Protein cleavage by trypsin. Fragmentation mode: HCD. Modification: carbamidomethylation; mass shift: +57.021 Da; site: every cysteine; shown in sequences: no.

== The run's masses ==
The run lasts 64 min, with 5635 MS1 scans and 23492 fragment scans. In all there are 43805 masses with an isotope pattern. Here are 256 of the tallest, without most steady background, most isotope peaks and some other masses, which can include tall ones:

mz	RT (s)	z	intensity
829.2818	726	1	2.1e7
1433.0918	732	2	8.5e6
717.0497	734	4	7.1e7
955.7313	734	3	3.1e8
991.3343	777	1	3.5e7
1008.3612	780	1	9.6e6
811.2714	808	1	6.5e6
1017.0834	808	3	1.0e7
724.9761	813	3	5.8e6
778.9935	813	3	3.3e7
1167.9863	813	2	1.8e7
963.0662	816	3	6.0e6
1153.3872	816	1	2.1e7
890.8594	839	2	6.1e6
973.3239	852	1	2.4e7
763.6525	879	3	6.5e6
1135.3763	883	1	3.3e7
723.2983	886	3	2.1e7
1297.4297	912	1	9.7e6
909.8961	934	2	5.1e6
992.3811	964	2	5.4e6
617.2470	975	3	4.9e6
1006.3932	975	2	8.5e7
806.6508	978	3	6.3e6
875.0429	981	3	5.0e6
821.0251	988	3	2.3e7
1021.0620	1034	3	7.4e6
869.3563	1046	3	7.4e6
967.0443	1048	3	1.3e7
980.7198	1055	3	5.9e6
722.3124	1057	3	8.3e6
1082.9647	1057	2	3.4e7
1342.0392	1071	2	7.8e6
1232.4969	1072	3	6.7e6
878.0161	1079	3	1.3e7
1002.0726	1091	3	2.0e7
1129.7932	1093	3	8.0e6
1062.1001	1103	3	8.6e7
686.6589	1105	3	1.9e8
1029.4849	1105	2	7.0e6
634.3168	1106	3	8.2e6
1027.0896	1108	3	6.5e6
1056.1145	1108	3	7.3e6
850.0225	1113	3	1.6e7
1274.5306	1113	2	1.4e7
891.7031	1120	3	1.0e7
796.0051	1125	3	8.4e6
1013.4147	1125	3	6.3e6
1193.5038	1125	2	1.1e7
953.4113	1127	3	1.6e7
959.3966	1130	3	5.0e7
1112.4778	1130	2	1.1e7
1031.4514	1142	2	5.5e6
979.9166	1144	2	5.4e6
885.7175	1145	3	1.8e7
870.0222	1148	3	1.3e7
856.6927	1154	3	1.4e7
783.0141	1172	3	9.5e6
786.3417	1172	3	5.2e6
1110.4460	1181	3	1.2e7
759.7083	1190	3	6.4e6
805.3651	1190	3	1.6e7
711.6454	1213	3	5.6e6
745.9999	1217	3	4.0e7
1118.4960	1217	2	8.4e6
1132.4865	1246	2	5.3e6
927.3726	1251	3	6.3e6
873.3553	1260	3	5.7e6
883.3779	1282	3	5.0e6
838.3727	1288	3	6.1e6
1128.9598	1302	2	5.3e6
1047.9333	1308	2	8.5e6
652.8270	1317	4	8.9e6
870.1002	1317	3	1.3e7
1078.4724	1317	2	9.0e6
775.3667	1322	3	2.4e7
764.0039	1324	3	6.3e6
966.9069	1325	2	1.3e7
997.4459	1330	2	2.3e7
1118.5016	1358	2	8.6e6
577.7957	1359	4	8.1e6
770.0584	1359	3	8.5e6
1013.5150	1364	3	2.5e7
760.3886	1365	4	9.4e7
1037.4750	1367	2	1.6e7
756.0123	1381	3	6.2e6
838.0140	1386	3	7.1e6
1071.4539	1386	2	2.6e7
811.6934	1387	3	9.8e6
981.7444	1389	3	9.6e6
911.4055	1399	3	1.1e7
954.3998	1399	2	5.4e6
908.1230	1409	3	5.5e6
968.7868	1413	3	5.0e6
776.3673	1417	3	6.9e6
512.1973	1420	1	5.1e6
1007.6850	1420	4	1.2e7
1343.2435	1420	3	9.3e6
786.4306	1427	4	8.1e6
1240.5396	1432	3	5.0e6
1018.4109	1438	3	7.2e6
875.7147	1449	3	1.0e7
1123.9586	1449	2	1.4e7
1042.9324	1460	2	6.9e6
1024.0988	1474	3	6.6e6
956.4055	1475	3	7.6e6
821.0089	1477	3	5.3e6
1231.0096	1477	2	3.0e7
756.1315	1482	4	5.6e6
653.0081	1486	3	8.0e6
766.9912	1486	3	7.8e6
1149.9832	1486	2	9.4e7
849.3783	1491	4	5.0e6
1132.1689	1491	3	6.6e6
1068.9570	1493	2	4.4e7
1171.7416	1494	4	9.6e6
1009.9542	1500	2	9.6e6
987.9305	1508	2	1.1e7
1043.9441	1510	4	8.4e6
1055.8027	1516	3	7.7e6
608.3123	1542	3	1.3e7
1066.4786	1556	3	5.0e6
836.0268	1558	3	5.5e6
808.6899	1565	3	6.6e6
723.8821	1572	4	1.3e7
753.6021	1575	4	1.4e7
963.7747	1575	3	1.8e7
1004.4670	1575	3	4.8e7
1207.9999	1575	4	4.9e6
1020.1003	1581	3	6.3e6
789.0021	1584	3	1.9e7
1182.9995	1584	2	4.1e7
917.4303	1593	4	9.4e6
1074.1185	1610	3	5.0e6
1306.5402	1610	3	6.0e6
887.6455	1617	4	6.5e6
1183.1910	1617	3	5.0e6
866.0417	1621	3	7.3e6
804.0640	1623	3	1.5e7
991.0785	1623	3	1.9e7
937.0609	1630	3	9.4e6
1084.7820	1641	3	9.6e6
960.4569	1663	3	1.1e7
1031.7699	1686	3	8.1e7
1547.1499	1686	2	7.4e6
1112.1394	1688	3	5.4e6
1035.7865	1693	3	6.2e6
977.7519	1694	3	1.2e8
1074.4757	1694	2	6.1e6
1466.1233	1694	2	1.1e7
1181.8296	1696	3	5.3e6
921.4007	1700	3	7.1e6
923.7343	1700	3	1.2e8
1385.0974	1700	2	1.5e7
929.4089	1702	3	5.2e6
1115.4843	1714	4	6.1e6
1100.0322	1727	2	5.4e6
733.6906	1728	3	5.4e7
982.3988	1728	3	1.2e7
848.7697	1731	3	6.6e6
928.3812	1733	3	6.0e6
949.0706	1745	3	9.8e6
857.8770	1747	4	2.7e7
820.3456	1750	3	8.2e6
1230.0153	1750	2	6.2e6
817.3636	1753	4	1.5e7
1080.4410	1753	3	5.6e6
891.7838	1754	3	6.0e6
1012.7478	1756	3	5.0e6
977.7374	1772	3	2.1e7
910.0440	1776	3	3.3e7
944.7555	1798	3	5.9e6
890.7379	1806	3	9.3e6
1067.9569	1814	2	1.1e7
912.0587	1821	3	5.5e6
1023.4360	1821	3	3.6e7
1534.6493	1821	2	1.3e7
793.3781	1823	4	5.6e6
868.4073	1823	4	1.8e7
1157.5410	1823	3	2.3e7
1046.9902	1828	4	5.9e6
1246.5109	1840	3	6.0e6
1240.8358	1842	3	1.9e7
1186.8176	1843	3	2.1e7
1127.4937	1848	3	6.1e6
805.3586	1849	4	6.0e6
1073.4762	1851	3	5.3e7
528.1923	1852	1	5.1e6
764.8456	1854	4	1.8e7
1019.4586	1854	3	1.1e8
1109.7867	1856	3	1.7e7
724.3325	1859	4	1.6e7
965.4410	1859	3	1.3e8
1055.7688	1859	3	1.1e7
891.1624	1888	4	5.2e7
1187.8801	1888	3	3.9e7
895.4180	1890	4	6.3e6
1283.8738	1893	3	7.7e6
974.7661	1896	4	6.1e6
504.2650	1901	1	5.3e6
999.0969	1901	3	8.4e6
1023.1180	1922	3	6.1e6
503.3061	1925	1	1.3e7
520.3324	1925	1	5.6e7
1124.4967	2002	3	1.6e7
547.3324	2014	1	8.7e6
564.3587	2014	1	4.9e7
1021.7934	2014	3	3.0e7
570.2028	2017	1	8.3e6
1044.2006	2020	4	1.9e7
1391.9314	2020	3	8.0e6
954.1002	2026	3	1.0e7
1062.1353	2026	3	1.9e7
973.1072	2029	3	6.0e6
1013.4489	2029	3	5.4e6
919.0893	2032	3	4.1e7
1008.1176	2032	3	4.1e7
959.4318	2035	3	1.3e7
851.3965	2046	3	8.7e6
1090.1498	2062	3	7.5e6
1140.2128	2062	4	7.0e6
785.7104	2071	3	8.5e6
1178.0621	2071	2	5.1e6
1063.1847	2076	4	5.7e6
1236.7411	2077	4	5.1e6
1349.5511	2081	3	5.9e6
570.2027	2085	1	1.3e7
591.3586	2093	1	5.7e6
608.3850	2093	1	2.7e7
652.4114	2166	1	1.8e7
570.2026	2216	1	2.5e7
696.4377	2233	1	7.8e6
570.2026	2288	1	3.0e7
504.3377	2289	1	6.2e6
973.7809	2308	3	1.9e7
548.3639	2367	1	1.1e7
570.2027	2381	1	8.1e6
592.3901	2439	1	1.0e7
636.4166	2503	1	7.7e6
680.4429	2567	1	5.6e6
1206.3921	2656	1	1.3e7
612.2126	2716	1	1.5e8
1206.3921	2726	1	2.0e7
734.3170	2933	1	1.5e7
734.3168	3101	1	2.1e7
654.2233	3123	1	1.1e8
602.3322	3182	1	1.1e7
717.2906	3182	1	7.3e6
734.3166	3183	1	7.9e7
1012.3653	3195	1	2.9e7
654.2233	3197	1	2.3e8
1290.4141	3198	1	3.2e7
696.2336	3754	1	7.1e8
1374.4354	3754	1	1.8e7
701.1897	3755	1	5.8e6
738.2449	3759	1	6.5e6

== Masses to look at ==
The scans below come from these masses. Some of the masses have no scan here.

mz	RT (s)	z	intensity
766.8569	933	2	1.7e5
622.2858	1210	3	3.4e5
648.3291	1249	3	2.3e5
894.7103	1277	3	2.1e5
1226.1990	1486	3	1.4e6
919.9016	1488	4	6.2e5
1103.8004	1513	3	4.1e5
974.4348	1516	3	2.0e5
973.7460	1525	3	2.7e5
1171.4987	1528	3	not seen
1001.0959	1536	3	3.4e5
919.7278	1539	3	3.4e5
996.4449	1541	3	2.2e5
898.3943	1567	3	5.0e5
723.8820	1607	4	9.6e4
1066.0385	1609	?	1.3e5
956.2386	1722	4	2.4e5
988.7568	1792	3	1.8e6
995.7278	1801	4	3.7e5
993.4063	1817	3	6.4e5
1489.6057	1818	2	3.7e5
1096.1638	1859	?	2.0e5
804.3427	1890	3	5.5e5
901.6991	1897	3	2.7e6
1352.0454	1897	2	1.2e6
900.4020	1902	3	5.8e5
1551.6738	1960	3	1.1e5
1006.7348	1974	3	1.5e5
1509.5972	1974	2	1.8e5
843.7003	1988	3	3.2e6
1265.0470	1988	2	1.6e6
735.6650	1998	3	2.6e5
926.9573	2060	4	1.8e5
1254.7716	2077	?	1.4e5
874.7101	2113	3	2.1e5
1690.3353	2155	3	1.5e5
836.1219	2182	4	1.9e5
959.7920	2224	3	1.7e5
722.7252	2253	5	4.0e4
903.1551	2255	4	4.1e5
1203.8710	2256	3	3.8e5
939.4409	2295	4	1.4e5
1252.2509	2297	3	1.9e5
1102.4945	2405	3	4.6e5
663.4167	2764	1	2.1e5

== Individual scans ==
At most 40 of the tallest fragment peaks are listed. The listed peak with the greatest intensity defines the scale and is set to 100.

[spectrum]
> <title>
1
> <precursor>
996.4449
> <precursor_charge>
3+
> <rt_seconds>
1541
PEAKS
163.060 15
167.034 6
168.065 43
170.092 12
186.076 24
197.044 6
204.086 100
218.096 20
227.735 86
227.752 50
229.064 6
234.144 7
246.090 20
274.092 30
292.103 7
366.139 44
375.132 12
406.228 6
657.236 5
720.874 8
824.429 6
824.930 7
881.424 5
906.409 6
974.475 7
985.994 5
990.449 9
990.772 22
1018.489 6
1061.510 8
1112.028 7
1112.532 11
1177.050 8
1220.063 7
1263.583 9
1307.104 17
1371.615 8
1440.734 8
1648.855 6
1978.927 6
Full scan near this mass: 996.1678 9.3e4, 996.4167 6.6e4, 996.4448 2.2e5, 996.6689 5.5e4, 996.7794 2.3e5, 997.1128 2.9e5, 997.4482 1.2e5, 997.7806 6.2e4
Suggested sequence: NMESSSETSSSVSSM[Oxidation]PHSSSIANLQTASK
Estimated probability: 0.90
Ions assigned: 234.14 y2 | 406.23 y4 | 1440.73 y14 | 720.87 y14++ | 881.42 y17++ | 974.48 y19++ | 1061.51 y21++ | 1112.03 y22++ | 1220.06 y24++ | 1263.58 y25++ | 1307.10 y26++ | 1371.62 y27++ | 246.09 b2 | 375.13 b3 | 229.06 b2-NH3 | 218.10 a2 | 990.77 precursor-NH3+++ | 1112.53 y22++ iso1

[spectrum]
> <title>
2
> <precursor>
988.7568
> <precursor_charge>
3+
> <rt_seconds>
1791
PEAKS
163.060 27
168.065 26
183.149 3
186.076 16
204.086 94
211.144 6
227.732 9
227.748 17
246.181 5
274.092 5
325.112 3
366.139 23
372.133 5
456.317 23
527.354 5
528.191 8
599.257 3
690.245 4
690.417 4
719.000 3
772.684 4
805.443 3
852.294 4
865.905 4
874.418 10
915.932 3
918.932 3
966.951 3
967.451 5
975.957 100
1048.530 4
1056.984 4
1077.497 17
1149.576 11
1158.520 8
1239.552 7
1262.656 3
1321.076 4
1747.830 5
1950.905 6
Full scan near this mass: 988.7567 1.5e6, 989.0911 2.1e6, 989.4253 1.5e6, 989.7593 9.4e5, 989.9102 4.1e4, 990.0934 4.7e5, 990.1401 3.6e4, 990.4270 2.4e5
Suggested sequence: NPCNITNEDYAPLVK plus an N-glycan near 1216 Da; its composition is open
Estimated probability: 0.90
Ions assigned: 246.18 y2 | 456.32 y4 | 527.35 y5 | 690.42 y6 | 805.44 y7 | 1048.53 y9 | 1149.58 y10 | 1262.66 y11 | 372.13 b3 | 599.26 b5 | 168.07 HexNAc-2H2O oxonium | 186.08 HexNAc-H2O oxonium | 204.09 HexNAc oxonium | 366.14 HexHexNAc oxonium | 528.19 Hex2HexNAc oxonium | 772.68 Y3+++ | 874.42 Y0++ | 975.96 Y1++ | 1077.50 Y2++ | 1158.52 Y3++ | 1239.55 Y4++ | 1747.83 Y0 | 1950.91 Y1 | 183.15 int. PL-CO | 211.14 int. PL

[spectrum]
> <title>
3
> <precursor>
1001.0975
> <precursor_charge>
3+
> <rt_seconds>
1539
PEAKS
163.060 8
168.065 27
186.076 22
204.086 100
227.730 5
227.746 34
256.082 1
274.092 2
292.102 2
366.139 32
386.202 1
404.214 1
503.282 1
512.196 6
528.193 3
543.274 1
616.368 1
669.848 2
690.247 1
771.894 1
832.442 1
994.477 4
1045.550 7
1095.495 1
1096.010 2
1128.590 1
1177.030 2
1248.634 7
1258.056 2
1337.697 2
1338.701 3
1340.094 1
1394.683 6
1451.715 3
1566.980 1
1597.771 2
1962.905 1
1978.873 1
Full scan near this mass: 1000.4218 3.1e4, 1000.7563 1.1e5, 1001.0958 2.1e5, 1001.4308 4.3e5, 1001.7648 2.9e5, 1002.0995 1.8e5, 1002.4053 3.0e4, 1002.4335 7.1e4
Suggested sequence: NVTDLVEGAK carrying about 1956 Da of N-glycan of unsettled composition
Estimated probability: 0.90
Ions assigned: 404.21 y4 | 503.28 y5 | 616.37 y6 | 832.44 y8 | 543.27 b5 | 386.20 y4-H2O | 168.07 HexNAc-2H2O oxonium | 186.08 HexNAc-H2O oxonium | 204.09 HexNAc oxonium | 366.14 HexHexNAc oxonium | 512.20 HexHexNAcFuc oxonium | 528.19 Hex2HexNAc oxonium | 1045.55 Y0 | 1248.63 Y1 | 1394.68 Y1+Fuc | 1451.72 Y2 | 1597.77 Y2+Fuc

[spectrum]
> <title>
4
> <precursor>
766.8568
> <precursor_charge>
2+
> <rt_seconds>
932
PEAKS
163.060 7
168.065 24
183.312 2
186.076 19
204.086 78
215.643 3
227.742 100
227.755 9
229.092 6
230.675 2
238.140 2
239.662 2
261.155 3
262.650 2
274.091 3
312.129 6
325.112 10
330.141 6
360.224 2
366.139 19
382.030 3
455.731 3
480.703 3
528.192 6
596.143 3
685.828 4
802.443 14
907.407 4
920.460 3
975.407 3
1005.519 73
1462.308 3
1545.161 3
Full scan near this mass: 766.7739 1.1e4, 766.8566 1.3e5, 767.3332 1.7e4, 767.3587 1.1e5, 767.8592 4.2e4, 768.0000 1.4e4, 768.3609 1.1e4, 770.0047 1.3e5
Suggested sequence: N[Glycan:HexNAc2Hex2]NTIVNK
Estimated probability: 0.90
Ions assigned: 261.16 y2 | 360.22 y3 | 229.09 b2 | 330.14 b3 | 312.13 b3-H2O | 168.07 HexNAc-2H2O oxonium | 186.08 HexNAc-H2O oxonium | 204.09 HexNAc oxonium | 366.14 HexHexNAc oxonium | 528.19 Hex2HexNAc oxonium | 685.83 Y3++ | 802.44 Y0 | 1005.52 Y1

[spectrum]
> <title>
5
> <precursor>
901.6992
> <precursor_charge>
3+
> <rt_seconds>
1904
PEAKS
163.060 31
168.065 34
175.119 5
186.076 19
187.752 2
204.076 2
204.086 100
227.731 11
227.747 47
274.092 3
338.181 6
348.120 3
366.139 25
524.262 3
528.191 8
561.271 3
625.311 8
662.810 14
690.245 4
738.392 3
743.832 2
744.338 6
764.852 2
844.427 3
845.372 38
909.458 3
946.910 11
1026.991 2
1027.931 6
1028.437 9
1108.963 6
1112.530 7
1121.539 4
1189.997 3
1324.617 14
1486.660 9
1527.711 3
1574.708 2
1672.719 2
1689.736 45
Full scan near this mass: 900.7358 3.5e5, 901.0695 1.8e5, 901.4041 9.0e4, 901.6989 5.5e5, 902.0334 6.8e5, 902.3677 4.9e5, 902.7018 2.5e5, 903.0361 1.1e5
Suggested sequence: DSYPDGN[Glycan:HexNAc2Hex5]ITWYR
Estimated probability: 0.90
Ions assigned: 175.12 y1 | 338.18 y2 | 524.26 y3 | 625.31 y4 | 738.39 y5 | 909.46 y7 | 1121.54 y9 | 561.27 y9++ | 348.12 b3-H2O | 168.07 HexNAc-2H2O oxonium | 186.08 HexNAc-H2O oxonium | 204.09 HexNAc oxonium | 366.14 HexHexNAc oxonium | 528.19 Hex2HexNAc oxonium | 743.83 Y0++ | 845.37 Y1++ | 946.91 Y2++ | 1027.93 Y3++ | 1108.96 Y4++ | 1190.00 Y5++ | 1486.66 Y0 | 1689.74 Y1 | 1028.44 Y3++ iso1

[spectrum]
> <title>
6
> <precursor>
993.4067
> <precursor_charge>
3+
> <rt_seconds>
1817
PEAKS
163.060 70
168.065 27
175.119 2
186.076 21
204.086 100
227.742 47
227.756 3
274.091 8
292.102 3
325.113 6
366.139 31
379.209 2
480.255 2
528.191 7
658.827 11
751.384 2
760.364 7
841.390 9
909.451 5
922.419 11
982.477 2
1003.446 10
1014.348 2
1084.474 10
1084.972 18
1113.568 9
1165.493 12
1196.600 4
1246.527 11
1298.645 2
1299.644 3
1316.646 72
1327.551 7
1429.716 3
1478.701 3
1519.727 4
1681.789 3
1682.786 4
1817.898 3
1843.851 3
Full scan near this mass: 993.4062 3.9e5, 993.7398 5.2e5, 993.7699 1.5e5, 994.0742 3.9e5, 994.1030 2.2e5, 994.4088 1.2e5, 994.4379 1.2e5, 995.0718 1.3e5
Suggested sequence: YSGVNLTGFR with an N-glycan of about 1865 Da, composition not settled
Estimated probability: 0.90
Ions assigned: 175.12 y1 | 379.21 y3 | 480.26 y4 | 922.42 b9-NH3 | 168.07 HexNAc-2H2O oxonium | 186.08 HexNAc-H2O oxonium | 204.09 HexNAc oxonium | 366.14 HexHexNAc oxonium | 528.19 Hex2HexNAc oxonium | 658.83 Y1++ | 760.36 Y2++ | 841.39 Y3++ | 1003.45 Y5++ | 1113.57 Y0 | 1316.65 Y1 | 1519.73 Y2 | 1681.79 Y3 | 1843.85 Y4 | 1682.79 Y3 iso1

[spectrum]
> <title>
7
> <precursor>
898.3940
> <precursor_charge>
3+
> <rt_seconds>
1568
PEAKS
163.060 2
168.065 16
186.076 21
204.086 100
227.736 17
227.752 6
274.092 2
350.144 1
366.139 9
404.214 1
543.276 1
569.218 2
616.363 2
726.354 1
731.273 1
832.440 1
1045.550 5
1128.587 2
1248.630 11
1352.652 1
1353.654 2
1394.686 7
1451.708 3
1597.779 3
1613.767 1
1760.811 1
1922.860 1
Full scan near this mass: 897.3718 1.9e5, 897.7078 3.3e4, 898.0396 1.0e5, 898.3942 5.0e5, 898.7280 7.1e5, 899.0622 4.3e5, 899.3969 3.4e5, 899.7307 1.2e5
Suggested sequence: N[Glycan:HexNAc5Hex3Fuc1]VTDLVEGAK
Estimated probability: 0.90
Ions assigned: 404.21 y4 | 616.36 y6 | 832.44 y8 | 543.28 b5 | 168.07 HexNAc-2H2O oxonium | 186.08 HexNAc-H2O oxonium | 204.09 HexNAc oxonium | 366.14 HexHexNAc oxonium | 726.35 Y2++ | 1045.55 Y0 | 1248.63 Y1 | 1394.69 Y1+Fuc | 1451.71 Y2 | 1597.78 Y2+Fuc | 1613.77 Y3

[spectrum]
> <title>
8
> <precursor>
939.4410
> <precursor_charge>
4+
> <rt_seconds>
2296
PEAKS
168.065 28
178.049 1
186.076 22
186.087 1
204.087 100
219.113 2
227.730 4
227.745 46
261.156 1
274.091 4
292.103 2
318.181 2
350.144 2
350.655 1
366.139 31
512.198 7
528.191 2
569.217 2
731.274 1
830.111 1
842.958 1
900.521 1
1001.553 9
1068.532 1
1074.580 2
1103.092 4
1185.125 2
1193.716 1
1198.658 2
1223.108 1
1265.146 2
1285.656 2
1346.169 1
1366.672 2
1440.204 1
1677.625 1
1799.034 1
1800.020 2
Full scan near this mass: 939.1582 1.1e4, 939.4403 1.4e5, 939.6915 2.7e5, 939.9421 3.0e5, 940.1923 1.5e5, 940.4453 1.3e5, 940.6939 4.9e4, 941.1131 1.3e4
Suggested sequence: FAVLANNNLQILNINK with an N-glycan of about 1956 Da, composition not settled
Estimated probability: 0.90
Ions assigned: 261.16 y2 | 219.11 b2 | 318.18 b3 | 1198.66 b11 | 1068.53 b10-NH3 | 168.07 HexNAc-2H2O oxonium | 186.08 HexNAc-H2O oxonium | 204.09 HexNAc oxonium | 366.14 HexHexNAc oxonium | 512.20 HexHexNAcFuc oxonium | 528.19 Hex2HexNAc oxonium | 1001.55 Y1++ | 1074.58 Y1+Fuc++ | 1103.09 Y2++ | 1265.15 Y4++ | 1346.17 Y5++ | 1799.03 Y0 | 186.09 int. AN

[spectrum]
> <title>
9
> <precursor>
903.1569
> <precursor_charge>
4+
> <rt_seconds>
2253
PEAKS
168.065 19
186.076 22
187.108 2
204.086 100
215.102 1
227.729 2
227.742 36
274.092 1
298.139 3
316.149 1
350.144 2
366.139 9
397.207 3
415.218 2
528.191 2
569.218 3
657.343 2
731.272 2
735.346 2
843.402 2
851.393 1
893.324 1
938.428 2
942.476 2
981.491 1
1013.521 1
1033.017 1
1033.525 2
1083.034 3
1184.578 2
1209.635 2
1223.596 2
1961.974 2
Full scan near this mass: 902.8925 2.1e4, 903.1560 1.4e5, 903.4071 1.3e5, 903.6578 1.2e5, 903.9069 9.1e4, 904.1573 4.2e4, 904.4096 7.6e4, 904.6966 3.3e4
Suggested sequence: DVTVIEGEVATISCQVNK, glycosylated (about 1648 Da of glycan, composition uncertain)
Estimated probability: 0.90
Ions assigned: 735.35 y6 | 215.10 b2 | 316.15 b3 | 415.22 b4 | 657.34 b6 | 843.40 b8 | 942.48 b9 | 1013.52 b10 | 298.14 b3-H2O | 397.21 b4-H2O | 1209.64 b12-H2O | 187.11 a2 | 168.07 HexNAc-2H2O oxonium | 186.08 HexNAc-H2O oxonium | 204.09 HexNAc oxonium | 366.14 HexHexNAc oxonium | 528.19 Hex2HexNAc oxonium | 981.49 Y0++ | 1083.03 Y1++ | 1184.58 Y2++ | 1961.97 Y0

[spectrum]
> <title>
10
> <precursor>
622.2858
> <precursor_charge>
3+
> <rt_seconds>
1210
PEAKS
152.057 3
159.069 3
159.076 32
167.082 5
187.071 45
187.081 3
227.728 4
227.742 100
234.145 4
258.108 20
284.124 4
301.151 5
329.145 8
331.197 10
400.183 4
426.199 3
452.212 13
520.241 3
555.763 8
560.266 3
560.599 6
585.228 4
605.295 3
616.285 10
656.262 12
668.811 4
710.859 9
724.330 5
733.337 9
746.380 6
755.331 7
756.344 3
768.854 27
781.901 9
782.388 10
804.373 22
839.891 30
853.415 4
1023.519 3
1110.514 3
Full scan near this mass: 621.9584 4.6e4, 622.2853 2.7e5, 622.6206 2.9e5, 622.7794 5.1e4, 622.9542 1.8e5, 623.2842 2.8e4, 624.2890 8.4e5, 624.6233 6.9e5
Suggested sequence: NDDVDPVAASAEYELEK
Estimated probability: 0.60
Ions assigned: 520.24 y9++ | 1110.51 y10 | 555.76 y10++ | 605.30 y11++ | 656.26 b6 | 755.33 b7 | 616.29 precursor-H2O+++

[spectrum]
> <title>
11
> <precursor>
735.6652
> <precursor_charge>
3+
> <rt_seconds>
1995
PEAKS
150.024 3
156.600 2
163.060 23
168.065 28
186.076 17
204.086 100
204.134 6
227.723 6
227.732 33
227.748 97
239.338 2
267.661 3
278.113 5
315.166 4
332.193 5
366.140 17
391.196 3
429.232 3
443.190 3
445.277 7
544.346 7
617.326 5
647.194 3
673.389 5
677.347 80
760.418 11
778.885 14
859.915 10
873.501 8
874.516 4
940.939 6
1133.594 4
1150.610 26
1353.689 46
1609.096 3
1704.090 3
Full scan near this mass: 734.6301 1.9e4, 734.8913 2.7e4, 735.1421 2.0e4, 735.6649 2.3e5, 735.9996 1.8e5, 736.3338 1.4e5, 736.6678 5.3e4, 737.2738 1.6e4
Suggested sequence: YN[Glycan:HexNAc2Hex4]LSEVLQGK
Estimated probability: 0.90
Ions assigned: 204.13 y2 | 332.19 y3 | 445.28 y4 | 544.35 y5 | 673.39 y6 | 760.42 y7 | 873.50 y8 | 278.11 b2 | 391.20 b3 | 315.17 y3-NH3 | 168.07 HexNAc-2H2O oxonium | 186.08 HexNAc-H2O oxonium | 204.09 HexNAc oxonium | 366.14 HexHexNAc oxonium | 677.35 Y1++ | 778.89 Y2++ | 859.92 Y3++ | 940.94 Y4++ | 1150.61 Y0 | 1353.69 Y1 | 429.23 int. LSEV

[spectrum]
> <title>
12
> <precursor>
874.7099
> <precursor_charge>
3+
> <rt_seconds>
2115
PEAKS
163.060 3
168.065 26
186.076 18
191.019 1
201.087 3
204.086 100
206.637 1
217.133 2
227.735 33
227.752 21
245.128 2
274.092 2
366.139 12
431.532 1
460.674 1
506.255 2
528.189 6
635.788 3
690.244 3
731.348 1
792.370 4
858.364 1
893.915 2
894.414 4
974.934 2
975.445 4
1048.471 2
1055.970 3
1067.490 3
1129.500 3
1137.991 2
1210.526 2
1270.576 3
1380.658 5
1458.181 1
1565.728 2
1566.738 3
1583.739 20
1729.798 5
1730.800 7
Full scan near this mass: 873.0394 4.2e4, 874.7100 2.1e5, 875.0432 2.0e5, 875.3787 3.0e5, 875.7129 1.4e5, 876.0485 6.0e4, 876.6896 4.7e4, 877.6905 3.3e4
Suggested sequence: EALPFWMN[Glycan:HexNAc3Hex3Fuc1]STGK
Estimated probability: 0.90
Ions assigned: 506.26 y5 | 1067.49 y9 | 201.09 b2 | 168.07 HexNAc-2H2O oxonium | 186.08 HexNAc-H2O oxonium | 204.09 HexNAc oxonium | 366.14 HexHexNAc oxonium | 528.19 Hex2HexNAc oxonium | 792.37 Y1++ | 893.92 Y2++ | 974.93 Y3++ | 1055.97 Y4++ | 1380.66 Y0 | 1583.74 Y1 | 1729.80 Y1+Fuc | 217.13 int. PF-CO | 245.13 int. PF | 894.41 Y2++ iso1 | 1730.80 Y1+Fuc iso1

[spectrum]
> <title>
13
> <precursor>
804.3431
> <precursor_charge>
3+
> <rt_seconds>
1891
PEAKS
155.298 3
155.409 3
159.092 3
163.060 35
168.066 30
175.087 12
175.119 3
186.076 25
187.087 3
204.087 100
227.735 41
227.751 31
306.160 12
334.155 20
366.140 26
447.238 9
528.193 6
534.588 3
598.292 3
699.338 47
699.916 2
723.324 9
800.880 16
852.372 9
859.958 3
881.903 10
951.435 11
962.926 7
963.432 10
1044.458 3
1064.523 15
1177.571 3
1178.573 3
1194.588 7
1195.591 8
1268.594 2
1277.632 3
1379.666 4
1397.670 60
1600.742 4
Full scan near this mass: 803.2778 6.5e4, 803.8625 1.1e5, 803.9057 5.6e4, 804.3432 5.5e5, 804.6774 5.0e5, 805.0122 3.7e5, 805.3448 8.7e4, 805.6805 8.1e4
Suggested sequence: FWLVEGN[Glycan:HexNAc2Hex5]SSR
Estimated probability: 0.90
Ions assigned: 175.12 y1 | 334.16 b2 | 447.24 b3 | 306.16 a2 | 168.07 HexNAc-2H2O oxonium | 186.08 HexNAc-H2O oxonium | 204.09 HexNAc oxonium | 366.14 HexHexNAc oxonium | 528.19 Hex2HexNAc oxonium | 699.34 Y1++ | 800.88 Y2++ | 881.90 Y3++ | 962.93 Y4++ | 1194.59 Y0 | 1397.67 Y1 | 1600.74 Y2 | 159.09 Imm-W | 963.43 Y4++ iso1 | 1195.59 Y0 iso1

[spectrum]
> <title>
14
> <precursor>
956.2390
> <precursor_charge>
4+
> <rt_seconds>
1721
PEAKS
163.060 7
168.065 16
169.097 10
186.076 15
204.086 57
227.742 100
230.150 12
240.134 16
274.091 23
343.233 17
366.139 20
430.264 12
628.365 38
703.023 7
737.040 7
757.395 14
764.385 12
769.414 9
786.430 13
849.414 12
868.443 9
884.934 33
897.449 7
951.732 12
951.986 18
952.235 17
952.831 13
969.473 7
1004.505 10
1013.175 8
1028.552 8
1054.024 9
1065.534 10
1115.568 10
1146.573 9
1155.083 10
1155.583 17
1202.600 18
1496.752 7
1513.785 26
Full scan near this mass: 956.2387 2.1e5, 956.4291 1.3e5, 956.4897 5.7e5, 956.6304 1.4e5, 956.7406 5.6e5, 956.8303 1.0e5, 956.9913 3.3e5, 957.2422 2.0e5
Suggested sequence: TKPMASVTNAHTASTQAAPAAVTTPTLSSNQGTPTSPVK
Estimated probability: 0.90
Ions assigned: 343.23 y3 | 430.26 y4 | 628.37 y6 | 786.43 y8 | 1115.57 y11 | 1202.60 y12 | 1513.79 y15 | 757.40 y15++ | 230.15 b2 | 849.41 b17++ | 884.93 b18++ | 1004.51 b21++ | 1054.02 b22++ | 703.02 b22+++ | 1155.08 b24++ | 1065.53 b33+++ | 769.41 y8-NH3 | 1496.75 y15-NH3 | 1146.57 b24-NH3++ | 951.73 precursor-H2O++++ | 951.99 precursor-NH3++++ | 169.10 int. AP | 240.13 int. AAP | 952.24 precursor-NH3++++ iso1 | 1155.58 b24++ iso1

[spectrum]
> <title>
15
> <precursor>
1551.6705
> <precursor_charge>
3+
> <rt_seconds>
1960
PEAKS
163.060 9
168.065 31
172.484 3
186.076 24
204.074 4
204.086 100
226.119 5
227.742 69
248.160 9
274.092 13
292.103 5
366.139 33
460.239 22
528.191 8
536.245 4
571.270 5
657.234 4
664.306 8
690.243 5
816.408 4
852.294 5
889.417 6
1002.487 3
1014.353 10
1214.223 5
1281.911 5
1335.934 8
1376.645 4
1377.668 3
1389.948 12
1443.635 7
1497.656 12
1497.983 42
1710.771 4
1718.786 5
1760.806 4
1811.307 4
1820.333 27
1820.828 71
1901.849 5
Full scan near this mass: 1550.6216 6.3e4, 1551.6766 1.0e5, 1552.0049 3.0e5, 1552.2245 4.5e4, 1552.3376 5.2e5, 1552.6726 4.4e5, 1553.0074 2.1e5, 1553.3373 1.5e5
Suggested sequence: VSPDHQPQPQYVSYNQSSYTQWDLQPDTK with an N-glycan of about 1216 Da, composition not settled
Estimated probability: 0.90
Ions assigned: 248.16 y2 | 460.24 y4 | 816.41 y7 | 1002.49 y8 | 536.25 b5 | 664.31 b6 | 889.42 b8 | 1376.65 b12 | 571.27 y5-NH3 | 168.07 HexNAc-2H2O oxonium | 186.08 HexNAc-H2O oxonium | 204.09 HexNAc oxonium | 366.14 HexHexNAc oxonium | 528.19 Hex2HexNAc oxonium | 1443.64 Y5+++ | 1718.79 Y0++ | 1820.33 Y1++ | 226.12 int. QP | 1820.83 Y1++ iso1

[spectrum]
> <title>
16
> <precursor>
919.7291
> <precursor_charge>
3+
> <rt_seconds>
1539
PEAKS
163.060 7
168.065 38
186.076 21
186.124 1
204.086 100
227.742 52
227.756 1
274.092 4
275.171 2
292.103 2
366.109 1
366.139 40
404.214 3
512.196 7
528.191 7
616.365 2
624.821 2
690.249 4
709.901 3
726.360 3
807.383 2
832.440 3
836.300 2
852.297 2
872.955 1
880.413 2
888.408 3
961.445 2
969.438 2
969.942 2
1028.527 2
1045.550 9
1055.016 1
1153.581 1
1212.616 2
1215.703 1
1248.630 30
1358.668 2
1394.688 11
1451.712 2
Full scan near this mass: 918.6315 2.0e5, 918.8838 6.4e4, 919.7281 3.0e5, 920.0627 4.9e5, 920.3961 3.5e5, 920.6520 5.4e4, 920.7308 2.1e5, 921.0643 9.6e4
Suggested sequence: NVTDLVEGAK carrying about 1712 Da of N-glycan of unsettled composition
Estimated probability: 0.90
Ions assigned: 275.17 y3 | 404.21 y4 | 616.37 y6 | 832.44 y8 | 186.12 a2 | 168.07 HexNAc-2H2O oxonium | 186.08 HexNAc-H2O oxonium | 204.09 HexNAc oxonium | 366.14 HexHexNAc oxonium | 512.20 HexHexNAcFuc oxonium | 528.19 Hex2HexNAc oxonium | 624.82 Y1++ | 726.36 Y2++ | 807.38 Y3++ | 888.41 Y4++ | 969.44 Y5++ | 1045.55 Y0 | 1248.63 Y1 | 1394.69 Y1+Fuc | 1451.71 Y2 | 969.94 Y5++ iso1

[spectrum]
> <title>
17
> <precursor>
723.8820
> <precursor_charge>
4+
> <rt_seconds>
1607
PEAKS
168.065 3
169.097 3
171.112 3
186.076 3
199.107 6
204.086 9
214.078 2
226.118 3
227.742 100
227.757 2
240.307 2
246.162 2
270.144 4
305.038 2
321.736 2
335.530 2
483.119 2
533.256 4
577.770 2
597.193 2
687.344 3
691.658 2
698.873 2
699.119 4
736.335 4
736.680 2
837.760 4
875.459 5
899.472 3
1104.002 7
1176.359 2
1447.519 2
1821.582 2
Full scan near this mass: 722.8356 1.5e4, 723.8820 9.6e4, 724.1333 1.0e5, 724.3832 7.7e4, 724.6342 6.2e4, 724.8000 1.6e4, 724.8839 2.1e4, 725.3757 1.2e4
Suggested sequence: TPALSPQRPLTTQQPQSGTLKEPDSSK
Estimated probability: 0.60
Ions assigned: 533.26 y5 | 687.34 y13++ | 199.11 b2 | 270.14 b3 | 171.11 a2

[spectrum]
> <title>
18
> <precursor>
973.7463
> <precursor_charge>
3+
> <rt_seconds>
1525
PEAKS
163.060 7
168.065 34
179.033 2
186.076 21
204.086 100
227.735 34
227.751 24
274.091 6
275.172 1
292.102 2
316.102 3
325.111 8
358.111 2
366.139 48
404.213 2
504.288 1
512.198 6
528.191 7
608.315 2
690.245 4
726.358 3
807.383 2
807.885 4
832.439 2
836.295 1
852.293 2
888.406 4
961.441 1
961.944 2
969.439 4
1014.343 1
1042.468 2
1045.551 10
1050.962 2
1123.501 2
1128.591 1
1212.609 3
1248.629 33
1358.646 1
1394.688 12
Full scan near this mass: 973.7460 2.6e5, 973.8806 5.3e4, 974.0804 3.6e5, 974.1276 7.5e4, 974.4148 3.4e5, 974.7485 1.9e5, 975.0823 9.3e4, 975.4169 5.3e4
Suggested sequence: NVTDLVEGAK carrying about 1874 Da of N-glycan of unsettled composition
Estimated probability: 0.90
Ions assigned: 275.17 y3 | 404.21 y4 | 832.44 y8 | 168.07 HexNAc-2H2O oxonium | 186.08 HexNAc-H2O oxonium | 204.09 HexNAc oxonium | 366.14 HexHexNAc oxonium | 512.20 HexHexNAcFuc oxonium | 528.19 Hex2HexNAc oxonium | 726.36 Y2++ | 807.38 Y3++ | 888.41 Y4++ | 969.44 Y5++ | 1045.55 Y0 | 1248.63 Y1 | 1394.69 Y1+Fuc

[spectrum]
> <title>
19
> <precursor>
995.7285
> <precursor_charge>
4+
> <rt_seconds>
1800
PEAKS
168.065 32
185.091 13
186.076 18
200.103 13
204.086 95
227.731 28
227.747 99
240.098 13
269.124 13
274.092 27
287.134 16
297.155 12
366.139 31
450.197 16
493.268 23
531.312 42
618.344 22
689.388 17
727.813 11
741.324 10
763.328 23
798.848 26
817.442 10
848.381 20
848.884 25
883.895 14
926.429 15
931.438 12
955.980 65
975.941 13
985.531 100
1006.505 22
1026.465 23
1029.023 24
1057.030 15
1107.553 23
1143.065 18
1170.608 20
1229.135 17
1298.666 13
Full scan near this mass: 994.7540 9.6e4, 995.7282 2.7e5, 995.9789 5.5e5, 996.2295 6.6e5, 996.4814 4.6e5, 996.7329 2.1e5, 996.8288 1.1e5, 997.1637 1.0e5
Suggested sequence: ASQYYQEQEQAQAAVATTTPSTQAQQGQPAQASPSSIK
Estimated probability: 0.90
Ions assigned: 531.31 y5 | 618.34 y6 | 689.39 y7 | 817.44 y8 | 985.53 y10 | 493.27 y10++ | 1170.61 y12 | 1298.67 y13 | 955.98 y19++ | 1006.51 y20++ | 1057.03 y21++ | 1107.55 y22++ | 1143.07 y23++ | 287.13 b3 | 450.20 b4 | 741.32 b6 | 269.12 b3-H2O | 185.09 int. PS | 200.10 int. QA | 297.16 int. QPA

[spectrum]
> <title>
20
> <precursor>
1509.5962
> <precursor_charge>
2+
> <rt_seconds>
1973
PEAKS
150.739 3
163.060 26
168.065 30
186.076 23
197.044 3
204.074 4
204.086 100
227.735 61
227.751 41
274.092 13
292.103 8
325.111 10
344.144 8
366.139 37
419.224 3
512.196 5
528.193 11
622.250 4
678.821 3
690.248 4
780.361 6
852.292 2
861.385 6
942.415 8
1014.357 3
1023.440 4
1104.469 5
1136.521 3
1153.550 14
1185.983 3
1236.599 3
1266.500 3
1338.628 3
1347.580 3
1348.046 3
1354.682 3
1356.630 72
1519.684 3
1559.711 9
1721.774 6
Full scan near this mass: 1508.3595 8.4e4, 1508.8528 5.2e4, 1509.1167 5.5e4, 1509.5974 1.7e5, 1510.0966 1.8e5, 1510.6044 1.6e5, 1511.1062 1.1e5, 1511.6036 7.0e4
Suggested sequence: DLDMFINASK with an N-glycan of about 1865 Da, composition not settled
Estimated probability: 0.90
Ions assigned: 419.22 y4 | 344.14 b3 | 622.25 b5 | 168.07 HexNAc-2H2O oxonium | 186.08 HexNAc-H2O oxonium | 204.09 HexNAc oxonium | 366.14 HexHexNAc oxonium | 528.19 Hex2HexNAc oxonium | 678.82 Y1++ | 780.36 Y2++ | 861.39 Y3++ | 942.42 Y4++ | 1023.44 Y5++ | 1153.55 Y0 | 1356.63 Y1 | 1559.71 Y2 | 1721.77 Y3

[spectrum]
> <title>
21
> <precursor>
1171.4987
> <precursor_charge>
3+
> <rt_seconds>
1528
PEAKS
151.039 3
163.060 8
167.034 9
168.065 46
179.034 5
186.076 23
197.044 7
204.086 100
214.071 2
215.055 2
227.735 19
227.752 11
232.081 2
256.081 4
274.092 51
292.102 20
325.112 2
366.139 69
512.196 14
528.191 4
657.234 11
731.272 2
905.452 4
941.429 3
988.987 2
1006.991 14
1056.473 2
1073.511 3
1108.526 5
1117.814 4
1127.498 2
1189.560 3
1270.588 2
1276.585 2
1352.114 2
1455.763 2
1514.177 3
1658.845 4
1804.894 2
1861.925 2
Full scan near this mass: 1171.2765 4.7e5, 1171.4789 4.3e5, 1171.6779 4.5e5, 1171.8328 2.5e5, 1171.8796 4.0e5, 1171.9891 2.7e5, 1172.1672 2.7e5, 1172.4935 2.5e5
Suggested sequence: unassigned

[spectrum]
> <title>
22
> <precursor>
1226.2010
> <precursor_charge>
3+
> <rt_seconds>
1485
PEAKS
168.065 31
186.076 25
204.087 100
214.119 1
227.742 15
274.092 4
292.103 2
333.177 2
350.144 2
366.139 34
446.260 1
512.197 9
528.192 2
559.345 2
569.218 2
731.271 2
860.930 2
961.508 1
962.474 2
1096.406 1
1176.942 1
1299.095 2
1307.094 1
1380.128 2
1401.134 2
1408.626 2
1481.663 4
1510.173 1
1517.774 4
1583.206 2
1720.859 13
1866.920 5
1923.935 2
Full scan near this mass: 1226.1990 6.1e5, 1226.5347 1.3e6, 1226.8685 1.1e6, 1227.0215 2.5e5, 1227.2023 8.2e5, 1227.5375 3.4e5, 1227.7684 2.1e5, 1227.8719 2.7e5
Suggested sequence: NVETNNSTVLIEGK with an N-glycan of about 2159 Da, composition not settled
Estimated probability: 0.90
Ions assigned: 333.18 y3 | 446.26 y4 | 559.35 y5 | 214.12 b2 | 168.07 HexNAc-2H2O oxonium | 186.08 HexNAc-H2O oxonium | 204.09 HexNAc oxonium | 366.14 HexHexNAc oxonium | 512.20 HexHexNAcFuc oxonium | 528.19 Hex2HexNAc oxonium | 860.93 Y1++ | 962.47 Y2++ | 1517.77 Y0 | 1720.86 Y1 | 1866.92 Y1+Fuc | 1923.94 Y2

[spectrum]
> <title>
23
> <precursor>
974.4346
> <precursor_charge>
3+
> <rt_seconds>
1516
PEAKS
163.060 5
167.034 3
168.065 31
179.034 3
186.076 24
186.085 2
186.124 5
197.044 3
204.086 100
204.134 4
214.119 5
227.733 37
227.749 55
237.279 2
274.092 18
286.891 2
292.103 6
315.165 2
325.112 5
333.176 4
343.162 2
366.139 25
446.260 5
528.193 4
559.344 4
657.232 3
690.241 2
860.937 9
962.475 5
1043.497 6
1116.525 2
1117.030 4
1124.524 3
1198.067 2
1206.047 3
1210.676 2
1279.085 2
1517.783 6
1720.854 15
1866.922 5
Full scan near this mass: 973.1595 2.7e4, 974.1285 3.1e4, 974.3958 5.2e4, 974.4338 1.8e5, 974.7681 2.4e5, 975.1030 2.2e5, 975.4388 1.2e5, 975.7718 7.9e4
Suggested sequence: NVETNNSTVLIEGK with an N-glycan of about 1404 Da, composition not settled
Estimated probability: 0.90
Ions assigned: 204.13 y2 | 333.18 y3 | 446.26 y4 | 559.34 y5 | 214.12 b2 | 343.16 b3 | 186.12 a2 | 315.17 a3 | 168.07 HexNAc-2H2O oxonium | 186.08 HexNAc-H2O oxonium | 204.09 HexNAc oxonium | 366.14 HexHexNAc oxonium | 528.19 Hex2HexNAc oxonium | 860.94 Y1++ | 962.48 Y2++ | 1043.50 Y3++ | 1124.52 Y4++ | 1517.78 Y0 | 1720.85 Y1 | 1866.92 Y1+Fuc

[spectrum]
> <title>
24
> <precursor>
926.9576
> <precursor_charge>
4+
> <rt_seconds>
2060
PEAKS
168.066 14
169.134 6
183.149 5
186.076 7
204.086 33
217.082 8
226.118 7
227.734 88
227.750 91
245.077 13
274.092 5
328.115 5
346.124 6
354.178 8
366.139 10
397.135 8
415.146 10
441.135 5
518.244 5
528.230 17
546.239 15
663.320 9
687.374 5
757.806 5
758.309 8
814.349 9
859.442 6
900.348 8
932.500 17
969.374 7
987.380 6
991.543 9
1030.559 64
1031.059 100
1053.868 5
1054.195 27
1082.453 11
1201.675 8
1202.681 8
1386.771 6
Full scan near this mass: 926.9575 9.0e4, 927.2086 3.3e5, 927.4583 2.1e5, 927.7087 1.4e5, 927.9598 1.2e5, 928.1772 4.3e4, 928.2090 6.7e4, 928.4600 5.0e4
Suggested sequence: DETSLPDCSSPQQSIPVPGHSVGQPISTGSQTLVAK
Estimated probability: 0.90
Ions assigned: 991.54 y10 | 1201.68 y12 | 1386.77 y14 | 932.50 y19++ | 1030.56 y21++ | 687.37 y21+++ | 1053.87 y31+++ | 245.08 b2 | 346.12 b3 | 546.24 b5 | 328.12 b3-H2O | 415.15 b4-H2O | 528.23 b5-H2O | 900.35 b8-H2O | 987.38 b9-H2O | 217.08 a2 | 518.24 a5 | 354.18 int. PQQ | 1031.06 y21++ iso1 | 1202.68 y12 iso1

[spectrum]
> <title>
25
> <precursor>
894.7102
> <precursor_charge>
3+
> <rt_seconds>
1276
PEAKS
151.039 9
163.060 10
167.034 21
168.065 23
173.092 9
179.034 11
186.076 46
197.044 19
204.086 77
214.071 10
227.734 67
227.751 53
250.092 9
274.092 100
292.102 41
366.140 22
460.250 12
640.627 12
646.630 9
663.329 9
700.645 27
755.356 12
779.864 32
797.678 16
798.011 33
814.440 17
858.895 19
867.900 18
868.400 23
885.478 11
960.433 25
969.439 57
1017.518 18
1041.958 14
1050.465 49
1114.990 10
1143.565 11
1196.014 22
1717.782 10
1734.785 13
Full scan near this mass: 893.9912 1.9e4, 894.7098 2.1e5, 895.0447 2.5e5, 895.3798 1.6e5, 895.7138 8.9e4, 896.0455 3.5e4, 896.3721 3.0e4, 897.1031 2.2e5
Suggested sequence: unknown

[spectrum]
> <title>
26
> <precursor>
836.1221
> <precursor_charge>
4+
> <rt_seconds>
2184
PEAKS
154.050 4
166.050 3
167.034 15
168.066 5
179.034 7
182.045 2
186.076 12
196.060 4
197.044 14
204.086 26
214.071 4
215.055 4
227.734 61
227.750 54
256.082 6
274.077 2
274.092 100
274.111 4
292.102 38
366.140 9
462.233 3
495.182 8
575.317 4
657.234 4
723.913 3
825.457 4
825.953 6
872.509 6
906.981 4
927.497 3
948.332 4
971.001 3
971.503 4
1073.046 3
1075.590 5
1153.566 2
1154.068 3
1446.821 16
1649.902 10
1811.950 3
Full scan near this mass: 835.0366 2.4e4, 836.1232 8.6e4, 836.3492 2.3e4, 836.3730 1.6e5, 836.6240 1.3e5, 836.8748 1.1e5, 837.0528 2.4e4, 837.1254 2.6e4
Suggested sequence: not identified

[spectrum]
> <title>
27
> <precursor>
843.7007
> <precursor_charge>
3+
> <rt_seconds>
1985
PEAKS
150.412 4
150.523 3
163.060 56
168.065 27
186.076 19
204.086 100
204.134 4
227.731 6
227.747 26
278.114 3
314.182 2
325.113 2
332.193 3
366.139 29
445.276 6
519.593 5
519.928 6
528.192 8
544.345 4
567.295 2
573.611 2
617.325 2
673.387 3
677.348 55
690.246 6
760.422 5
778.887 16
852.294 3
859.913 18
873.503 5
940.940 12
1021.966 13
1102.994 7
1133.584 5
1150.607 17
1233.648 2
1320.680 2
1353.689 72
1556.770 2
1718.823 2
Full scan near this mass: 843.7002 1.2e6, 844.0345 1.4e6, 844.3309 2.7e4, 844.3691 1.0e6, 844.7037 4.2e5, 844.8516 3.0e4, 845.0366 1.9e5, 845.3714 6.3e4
Suggested sequence: YN[Glycan:HexNAc2Hex6]LSEVLQGK
Estimated probability: 0.90
Ions assigned: 204.13 y2 | 332.19 y3 | 445.28 y4 | 544.35 y5 | 673.39 y6 | 760.42 y7 | 873.50 y8 | 278.11 b2 | 314.18 y3-H2O | 168.07 HexNAc-2H2O oxonium | 186.08 HexNAc-H2O oxonium | 204.09 HexNAc oxonium | 366.14 HexHexNAc oxonium | 519.59 Y2+++ | 528.19 Hex2HexNAc oxonium | 573.61 Y3+++ | 677.35 Y1++ | 778.89 Y2++ | 859.91 Y3++ | 940.94 Y4++ | 1021.97 Y5++ | 1150.61 Y0 | 1353.69 Y1 | 1556.77 Y2 | 1718.82 Y3 | 519.93 Y2+++ iso1

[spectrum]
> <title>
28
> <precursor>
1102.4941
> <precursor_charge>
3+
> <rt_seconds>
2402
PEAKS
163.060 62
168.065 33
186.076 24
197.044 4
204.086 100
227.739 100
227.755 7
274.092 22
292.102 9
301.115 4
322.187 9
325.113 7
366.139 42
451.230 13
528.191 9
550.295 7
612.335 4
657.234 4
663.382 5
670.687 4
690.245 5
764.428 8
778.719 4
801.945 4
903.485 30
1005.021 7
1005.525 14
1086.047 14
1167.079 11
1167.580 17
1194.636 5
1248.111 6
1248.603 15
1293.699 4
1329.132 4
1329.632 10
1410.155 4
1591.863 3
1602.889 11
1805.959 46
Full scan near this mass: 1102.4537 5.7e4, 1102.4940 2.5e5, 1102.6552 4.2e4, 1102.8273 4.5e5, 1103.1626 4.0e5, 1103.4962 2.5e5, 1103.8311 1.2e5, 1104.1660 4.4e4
Suggested sequence: VDGQLVNLTLVEFR with an N-glycan of about 1703 Da, composition not settled
Estimated probability: 0.90
Ions assigned: 322.19 y2 | 451.23 y3 | 550.30 y4 | 663.38 y5 | 764.43 y6 | 612.34 b6 | 168.07 HexNAc-2H2O oxonium | 186.08 HexNAc-H2O oxonium | 204.09 HexNAc oxonium | 366.14 HexHexNAc oxonium | 528.19 Hex2HexNAc oxonium | 801.95 Y0++ | 903.49 Y1++ | 1005.02 Y2++ | 1086.05 Y3++ | 1167.08 Y4++ | 1248.11 Y5++ | 1602.89 Y0 | 1805.96 Y1 | 301.12 int. DGQ | 1005.53 Y2++ iso1 | 1167.58 Y4++ iso1 | 1248.60 Y5++ iso1

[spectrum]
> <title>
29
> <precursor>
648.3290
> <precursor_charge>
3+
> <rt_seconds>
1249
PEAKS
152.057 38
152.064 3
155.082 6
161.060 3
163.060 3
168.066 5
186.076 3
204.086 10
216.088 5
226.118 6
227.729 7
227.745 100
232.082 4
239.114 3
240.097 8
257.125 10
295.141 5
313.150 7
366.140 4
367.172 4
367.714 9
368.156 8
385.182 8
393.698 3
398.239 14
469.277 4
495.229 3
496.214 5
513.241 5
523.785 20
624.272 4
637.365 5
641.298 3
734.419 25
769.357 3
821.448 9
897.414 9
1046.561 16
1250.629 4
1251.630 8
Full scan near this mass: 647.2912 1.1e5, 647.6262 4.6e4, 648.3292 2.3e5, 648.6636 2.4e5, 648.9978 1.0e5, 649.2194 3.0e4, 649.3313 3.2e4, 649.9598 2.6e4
Suggested sequence: QQQQQQQPGASPPAAPGPK
Estimated probability: 0.99
Ions assigned: 398.24 y4 | 469.28 y5 | 637.37 y7 | 734.42 y8 | 367.71 y8++ | 821.45 y9 | 1046.56 y12 | 523.79 y12++ | 257.13 b2 | 385.18 b3 | 513.24 b4 | 641.30 b5 | 769.36 b6 | 897.41 b7 | 239.11 b2-H2O | 240.10 b2-NH3 | 367.17 b3-H2O | 368.16 b3-NH3 | 495.23 b4-H2O | 496.21 b4-NH3 | 624.27 b5-NH3 | 155.08 int. PG | 226.12 int. QP | 313.15 int. PGAS

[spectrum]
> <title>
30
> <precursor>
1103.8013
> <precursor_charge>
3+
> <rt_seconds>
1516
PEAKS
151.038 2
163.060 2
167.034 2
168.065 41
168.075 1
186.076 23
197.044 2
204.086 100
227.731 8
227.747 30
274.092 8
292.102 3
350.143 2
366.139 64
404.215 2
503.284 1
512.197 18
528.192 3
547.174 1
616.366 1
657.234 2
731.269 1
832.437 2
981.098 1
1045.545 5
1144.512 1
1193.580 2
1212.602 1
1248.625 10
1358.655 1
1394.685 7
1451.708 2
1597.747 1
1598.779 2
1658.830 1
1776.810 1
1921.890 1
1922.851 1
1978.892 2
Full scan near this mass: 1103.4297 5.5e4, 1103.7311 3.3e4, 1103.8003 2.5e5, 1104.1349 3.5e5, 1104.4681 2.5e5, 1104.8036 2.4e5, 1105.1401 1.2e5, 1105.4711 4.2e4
Suggested sequence: N[Glycan:HexNAc5Hex5Fuc1NeuAc1]VTDLVEGAK as its M+1 isotope
Estimated probability: 0.90
Ions assigned: 404.22 y4 | 503.28 y5 | 616.37 y6 | 832.44 y8 | 168.07 HexNAc-2H2O oxonium | 186.08 HexNAc-H2O oxonium | 204.09 HexNAc oxonium | 274.09 NeuAc-H2O oxonium | 292.10 NeuAc oxonium | 366.14 HexHexNAc oxonium | 512.20 HexHexNAcFuc oxonium | 528.19 Hex2HexNAc oxonium | 657.23 HexHexNAcNeuAc oxonium | 1045.55 Y0 | 1248.63 Y1 | 1394.69 Y1+Fuc | 1451.71 Y2 | 1597.75 Y2+Fuc

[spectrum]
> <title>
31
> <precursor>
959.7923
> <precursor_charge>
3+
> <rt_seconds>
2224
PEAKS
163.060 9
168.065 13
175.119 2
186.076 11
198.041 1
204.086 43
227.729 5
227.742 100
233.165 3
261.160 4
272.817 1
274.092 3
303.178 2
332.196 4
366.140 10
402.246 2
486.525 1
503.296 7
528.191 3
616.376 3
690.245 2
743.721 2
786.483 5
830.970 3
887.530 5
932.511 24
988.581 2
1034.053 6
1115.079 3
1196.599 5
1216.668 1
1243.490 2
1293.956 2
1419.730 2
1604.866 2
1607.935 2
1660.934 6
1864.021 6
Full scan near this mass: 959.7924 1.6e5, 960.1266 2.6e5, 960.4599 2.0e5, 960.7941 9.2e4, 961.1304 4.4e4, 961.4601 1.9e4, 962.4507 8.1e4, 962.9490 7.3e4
Suggested sequence: LFALNNTTGLITVQR with an N-glycan of composition HexNAc2Hex5 (+1216.423 Da); the site is not settled
Estimated probability: 0.90
Ions assigned: 175.12 y1 | 303.18 y2 | 402.25 y3 | 503.30 y4 | 616.38 y5 | 786.48 y7 | 887.53 y8 | 988.58 y9 | 1216.67 y11 | 261.16 b2 | 332.20 b3 | 233.17 a2 | 168.07 HexNAc-2H2O oxonium | 186.08 HexNAc-H2O oxonium | 204.09 HexNAc oxonium | 366.14 HexHexNAc oxonium | 528.19 Hex2HexNAc oxonium | 743.72 Y3+++ | 830.97 Y0++ | 932.51 Y1++ | 1034.05 Y2++ | 1115.08 Y3++ | 1660.93 Y0 | 1864.02 Y1

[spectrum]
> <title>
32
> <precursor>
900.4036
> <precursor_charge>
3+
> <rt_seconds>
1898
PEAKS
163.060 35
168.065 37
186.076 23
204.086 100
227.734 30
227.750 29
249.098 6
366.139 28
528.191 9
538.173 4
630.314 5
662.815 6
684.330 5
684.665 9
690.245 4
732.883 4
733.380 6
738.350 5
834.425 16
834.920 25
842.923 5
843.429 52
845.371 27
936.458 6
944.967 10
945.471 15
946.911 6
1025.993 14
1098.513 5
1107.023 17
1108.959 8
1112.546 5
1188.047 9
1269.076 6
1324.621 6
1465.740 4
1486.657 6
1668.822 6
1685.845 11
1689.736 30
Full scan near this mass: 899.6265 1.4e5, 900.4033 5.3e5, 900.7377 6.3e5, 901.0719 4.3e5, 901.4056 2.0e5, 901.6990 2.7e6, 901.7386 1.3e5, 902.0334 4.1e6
Suggested sequence: no reliable match

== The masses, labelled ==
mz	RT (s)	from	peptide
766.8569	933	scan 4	N[Glycan:HexNAc2Hex2]NTIVNK
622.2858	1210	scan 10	NDDVDPVAASAEYELEK (uncertain)
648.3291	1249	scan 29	QQQQQQQPGASPPAAPGPK
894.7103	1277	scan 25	unknown
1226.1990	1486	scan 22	NVETNNSTVLIEGK plus an N-glycan near 2159 Da; its composition is open
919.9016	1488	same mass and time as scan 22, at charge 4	NVETNNSTVLIEGK carrying about 2159 Da of N-glycan of unsettled composition
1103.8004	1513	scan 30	N[Glycan:HexNAc5Hex5Fuc1NeuAc1]VTDLVEGAK as its M+1 isotope
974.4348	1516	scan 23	NVETNNSTVLIEGK with an N-glycan of about 1404 Da, composition not settled
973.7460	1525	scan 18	NVTDLVEGAK plus an N-glycan near 1874 Da; its composition is open
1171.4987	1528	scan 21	unknown
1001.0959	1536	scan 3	NVTDLVEGAK, glycosylated (about 1956 Da of glycan, composition uncertain)
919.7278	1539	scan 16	NVTDLVEGAK with an N-glycan of about 1712 Da, composition not settled
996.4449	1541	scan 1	NMESSSETSSSVSSM[Oxidation]PHSSSIANLQTASK
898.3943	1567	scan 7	N[Glycan:HexNAc5Hex3Fuc1]VTDLVEGAK
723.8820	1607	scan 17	TPALSPQRPLTTQQPQSGTLKEPDSSK (uncertain)
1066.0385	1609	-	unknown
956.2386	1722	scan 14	TKPMASVTNAHTASTQAAPAAVTTPTLSSNQGTPTSPVK
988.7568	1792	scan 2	NPCNITNEDYAPLVK carrying about 1216 Da of N-glycan of unsettled composition
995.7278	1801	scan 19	ASQYYQEQEQAQAAVATTTPSTQAQQGQPAQASPSSIK
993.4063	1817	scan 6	YSGVNLTGFR, glycosylated (about 1865 Da of glycan, composition uncertain)
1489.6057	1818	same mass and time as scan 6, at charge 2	YSGVNLTGFR with an N-glycan of about 1865 Da, composition not settled
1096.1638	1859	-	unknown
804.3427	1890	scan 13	FWLVEGN[Glycan:HexNAc2Hex5]SSR
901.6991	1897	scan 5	DSYPDGN[Glycan:HexNAc2Hex5]ITWYR
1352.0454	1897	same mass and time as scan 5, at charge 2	DSYPDGN[Glycan:HexNAc2Hex5]ITWYR
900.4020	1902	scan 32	unknown
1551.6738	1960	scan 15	VSPDHQPQPQYVSYNQSSYTQWDLQPDTK with an N-glycan of about 1216 Da, composition not settled
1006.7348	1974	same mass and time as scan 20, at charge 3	DLDMFINASK plus an N-glycan near 1865 Da; its composition is open
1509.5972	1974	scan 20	DLDMFINASK carrying about 1865 Da of N-glycan of unsettled composition
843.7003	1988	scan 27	YN[Glycan:HexNAc2Hex6]LSEVLQGK
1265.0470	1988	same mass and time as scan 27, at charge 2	YN[Glycan:HexNAc2Hex6]LSEVLQGK
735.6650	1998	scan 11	YN[Glycan:HexNAc2Hex4]LSEVLQGK
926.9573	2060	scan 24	DETSLPDCSSPQQSIPVPGHSVGQPISTGSQTLVAK
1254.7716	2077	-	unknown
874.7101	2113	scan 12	EALPFWMN[Glycan:HexNAc3Hex3Fuc1]STGK
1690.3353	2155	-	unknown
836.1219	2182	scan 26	unknown
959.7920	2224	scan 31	LFALNNTTGLITVQR + an N-glycan of composition HexNAc2Hex5 (+1216.423 Da) (site open)
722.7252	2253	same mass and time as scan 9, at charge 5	DVTVIEGEVATISCQVNK with an N-glycan of about 1648 Da, composition not settled
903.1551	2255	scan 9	DVTVIEGEVATISCQVNK with an N-glycan of about 1648 Da, composition not settled
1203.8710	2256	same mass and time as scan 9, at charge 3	DVTVIEGEVATISCQVNK carrying about 1648 Da of N-glycan of unsettled composition
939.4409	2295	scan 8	FAVLANNNLQILNINK carrying about 1956 Da of N-glycan of unsettled composition
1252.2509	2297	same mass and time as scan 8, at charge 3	FAVLANNNLQILNINK with an N-glycan of about 1956 Da, composition not settled
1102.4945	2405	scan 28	VDGQLVNLTLVEFR, glycosylated (about 1703 Da of glycan, composition uncertain)
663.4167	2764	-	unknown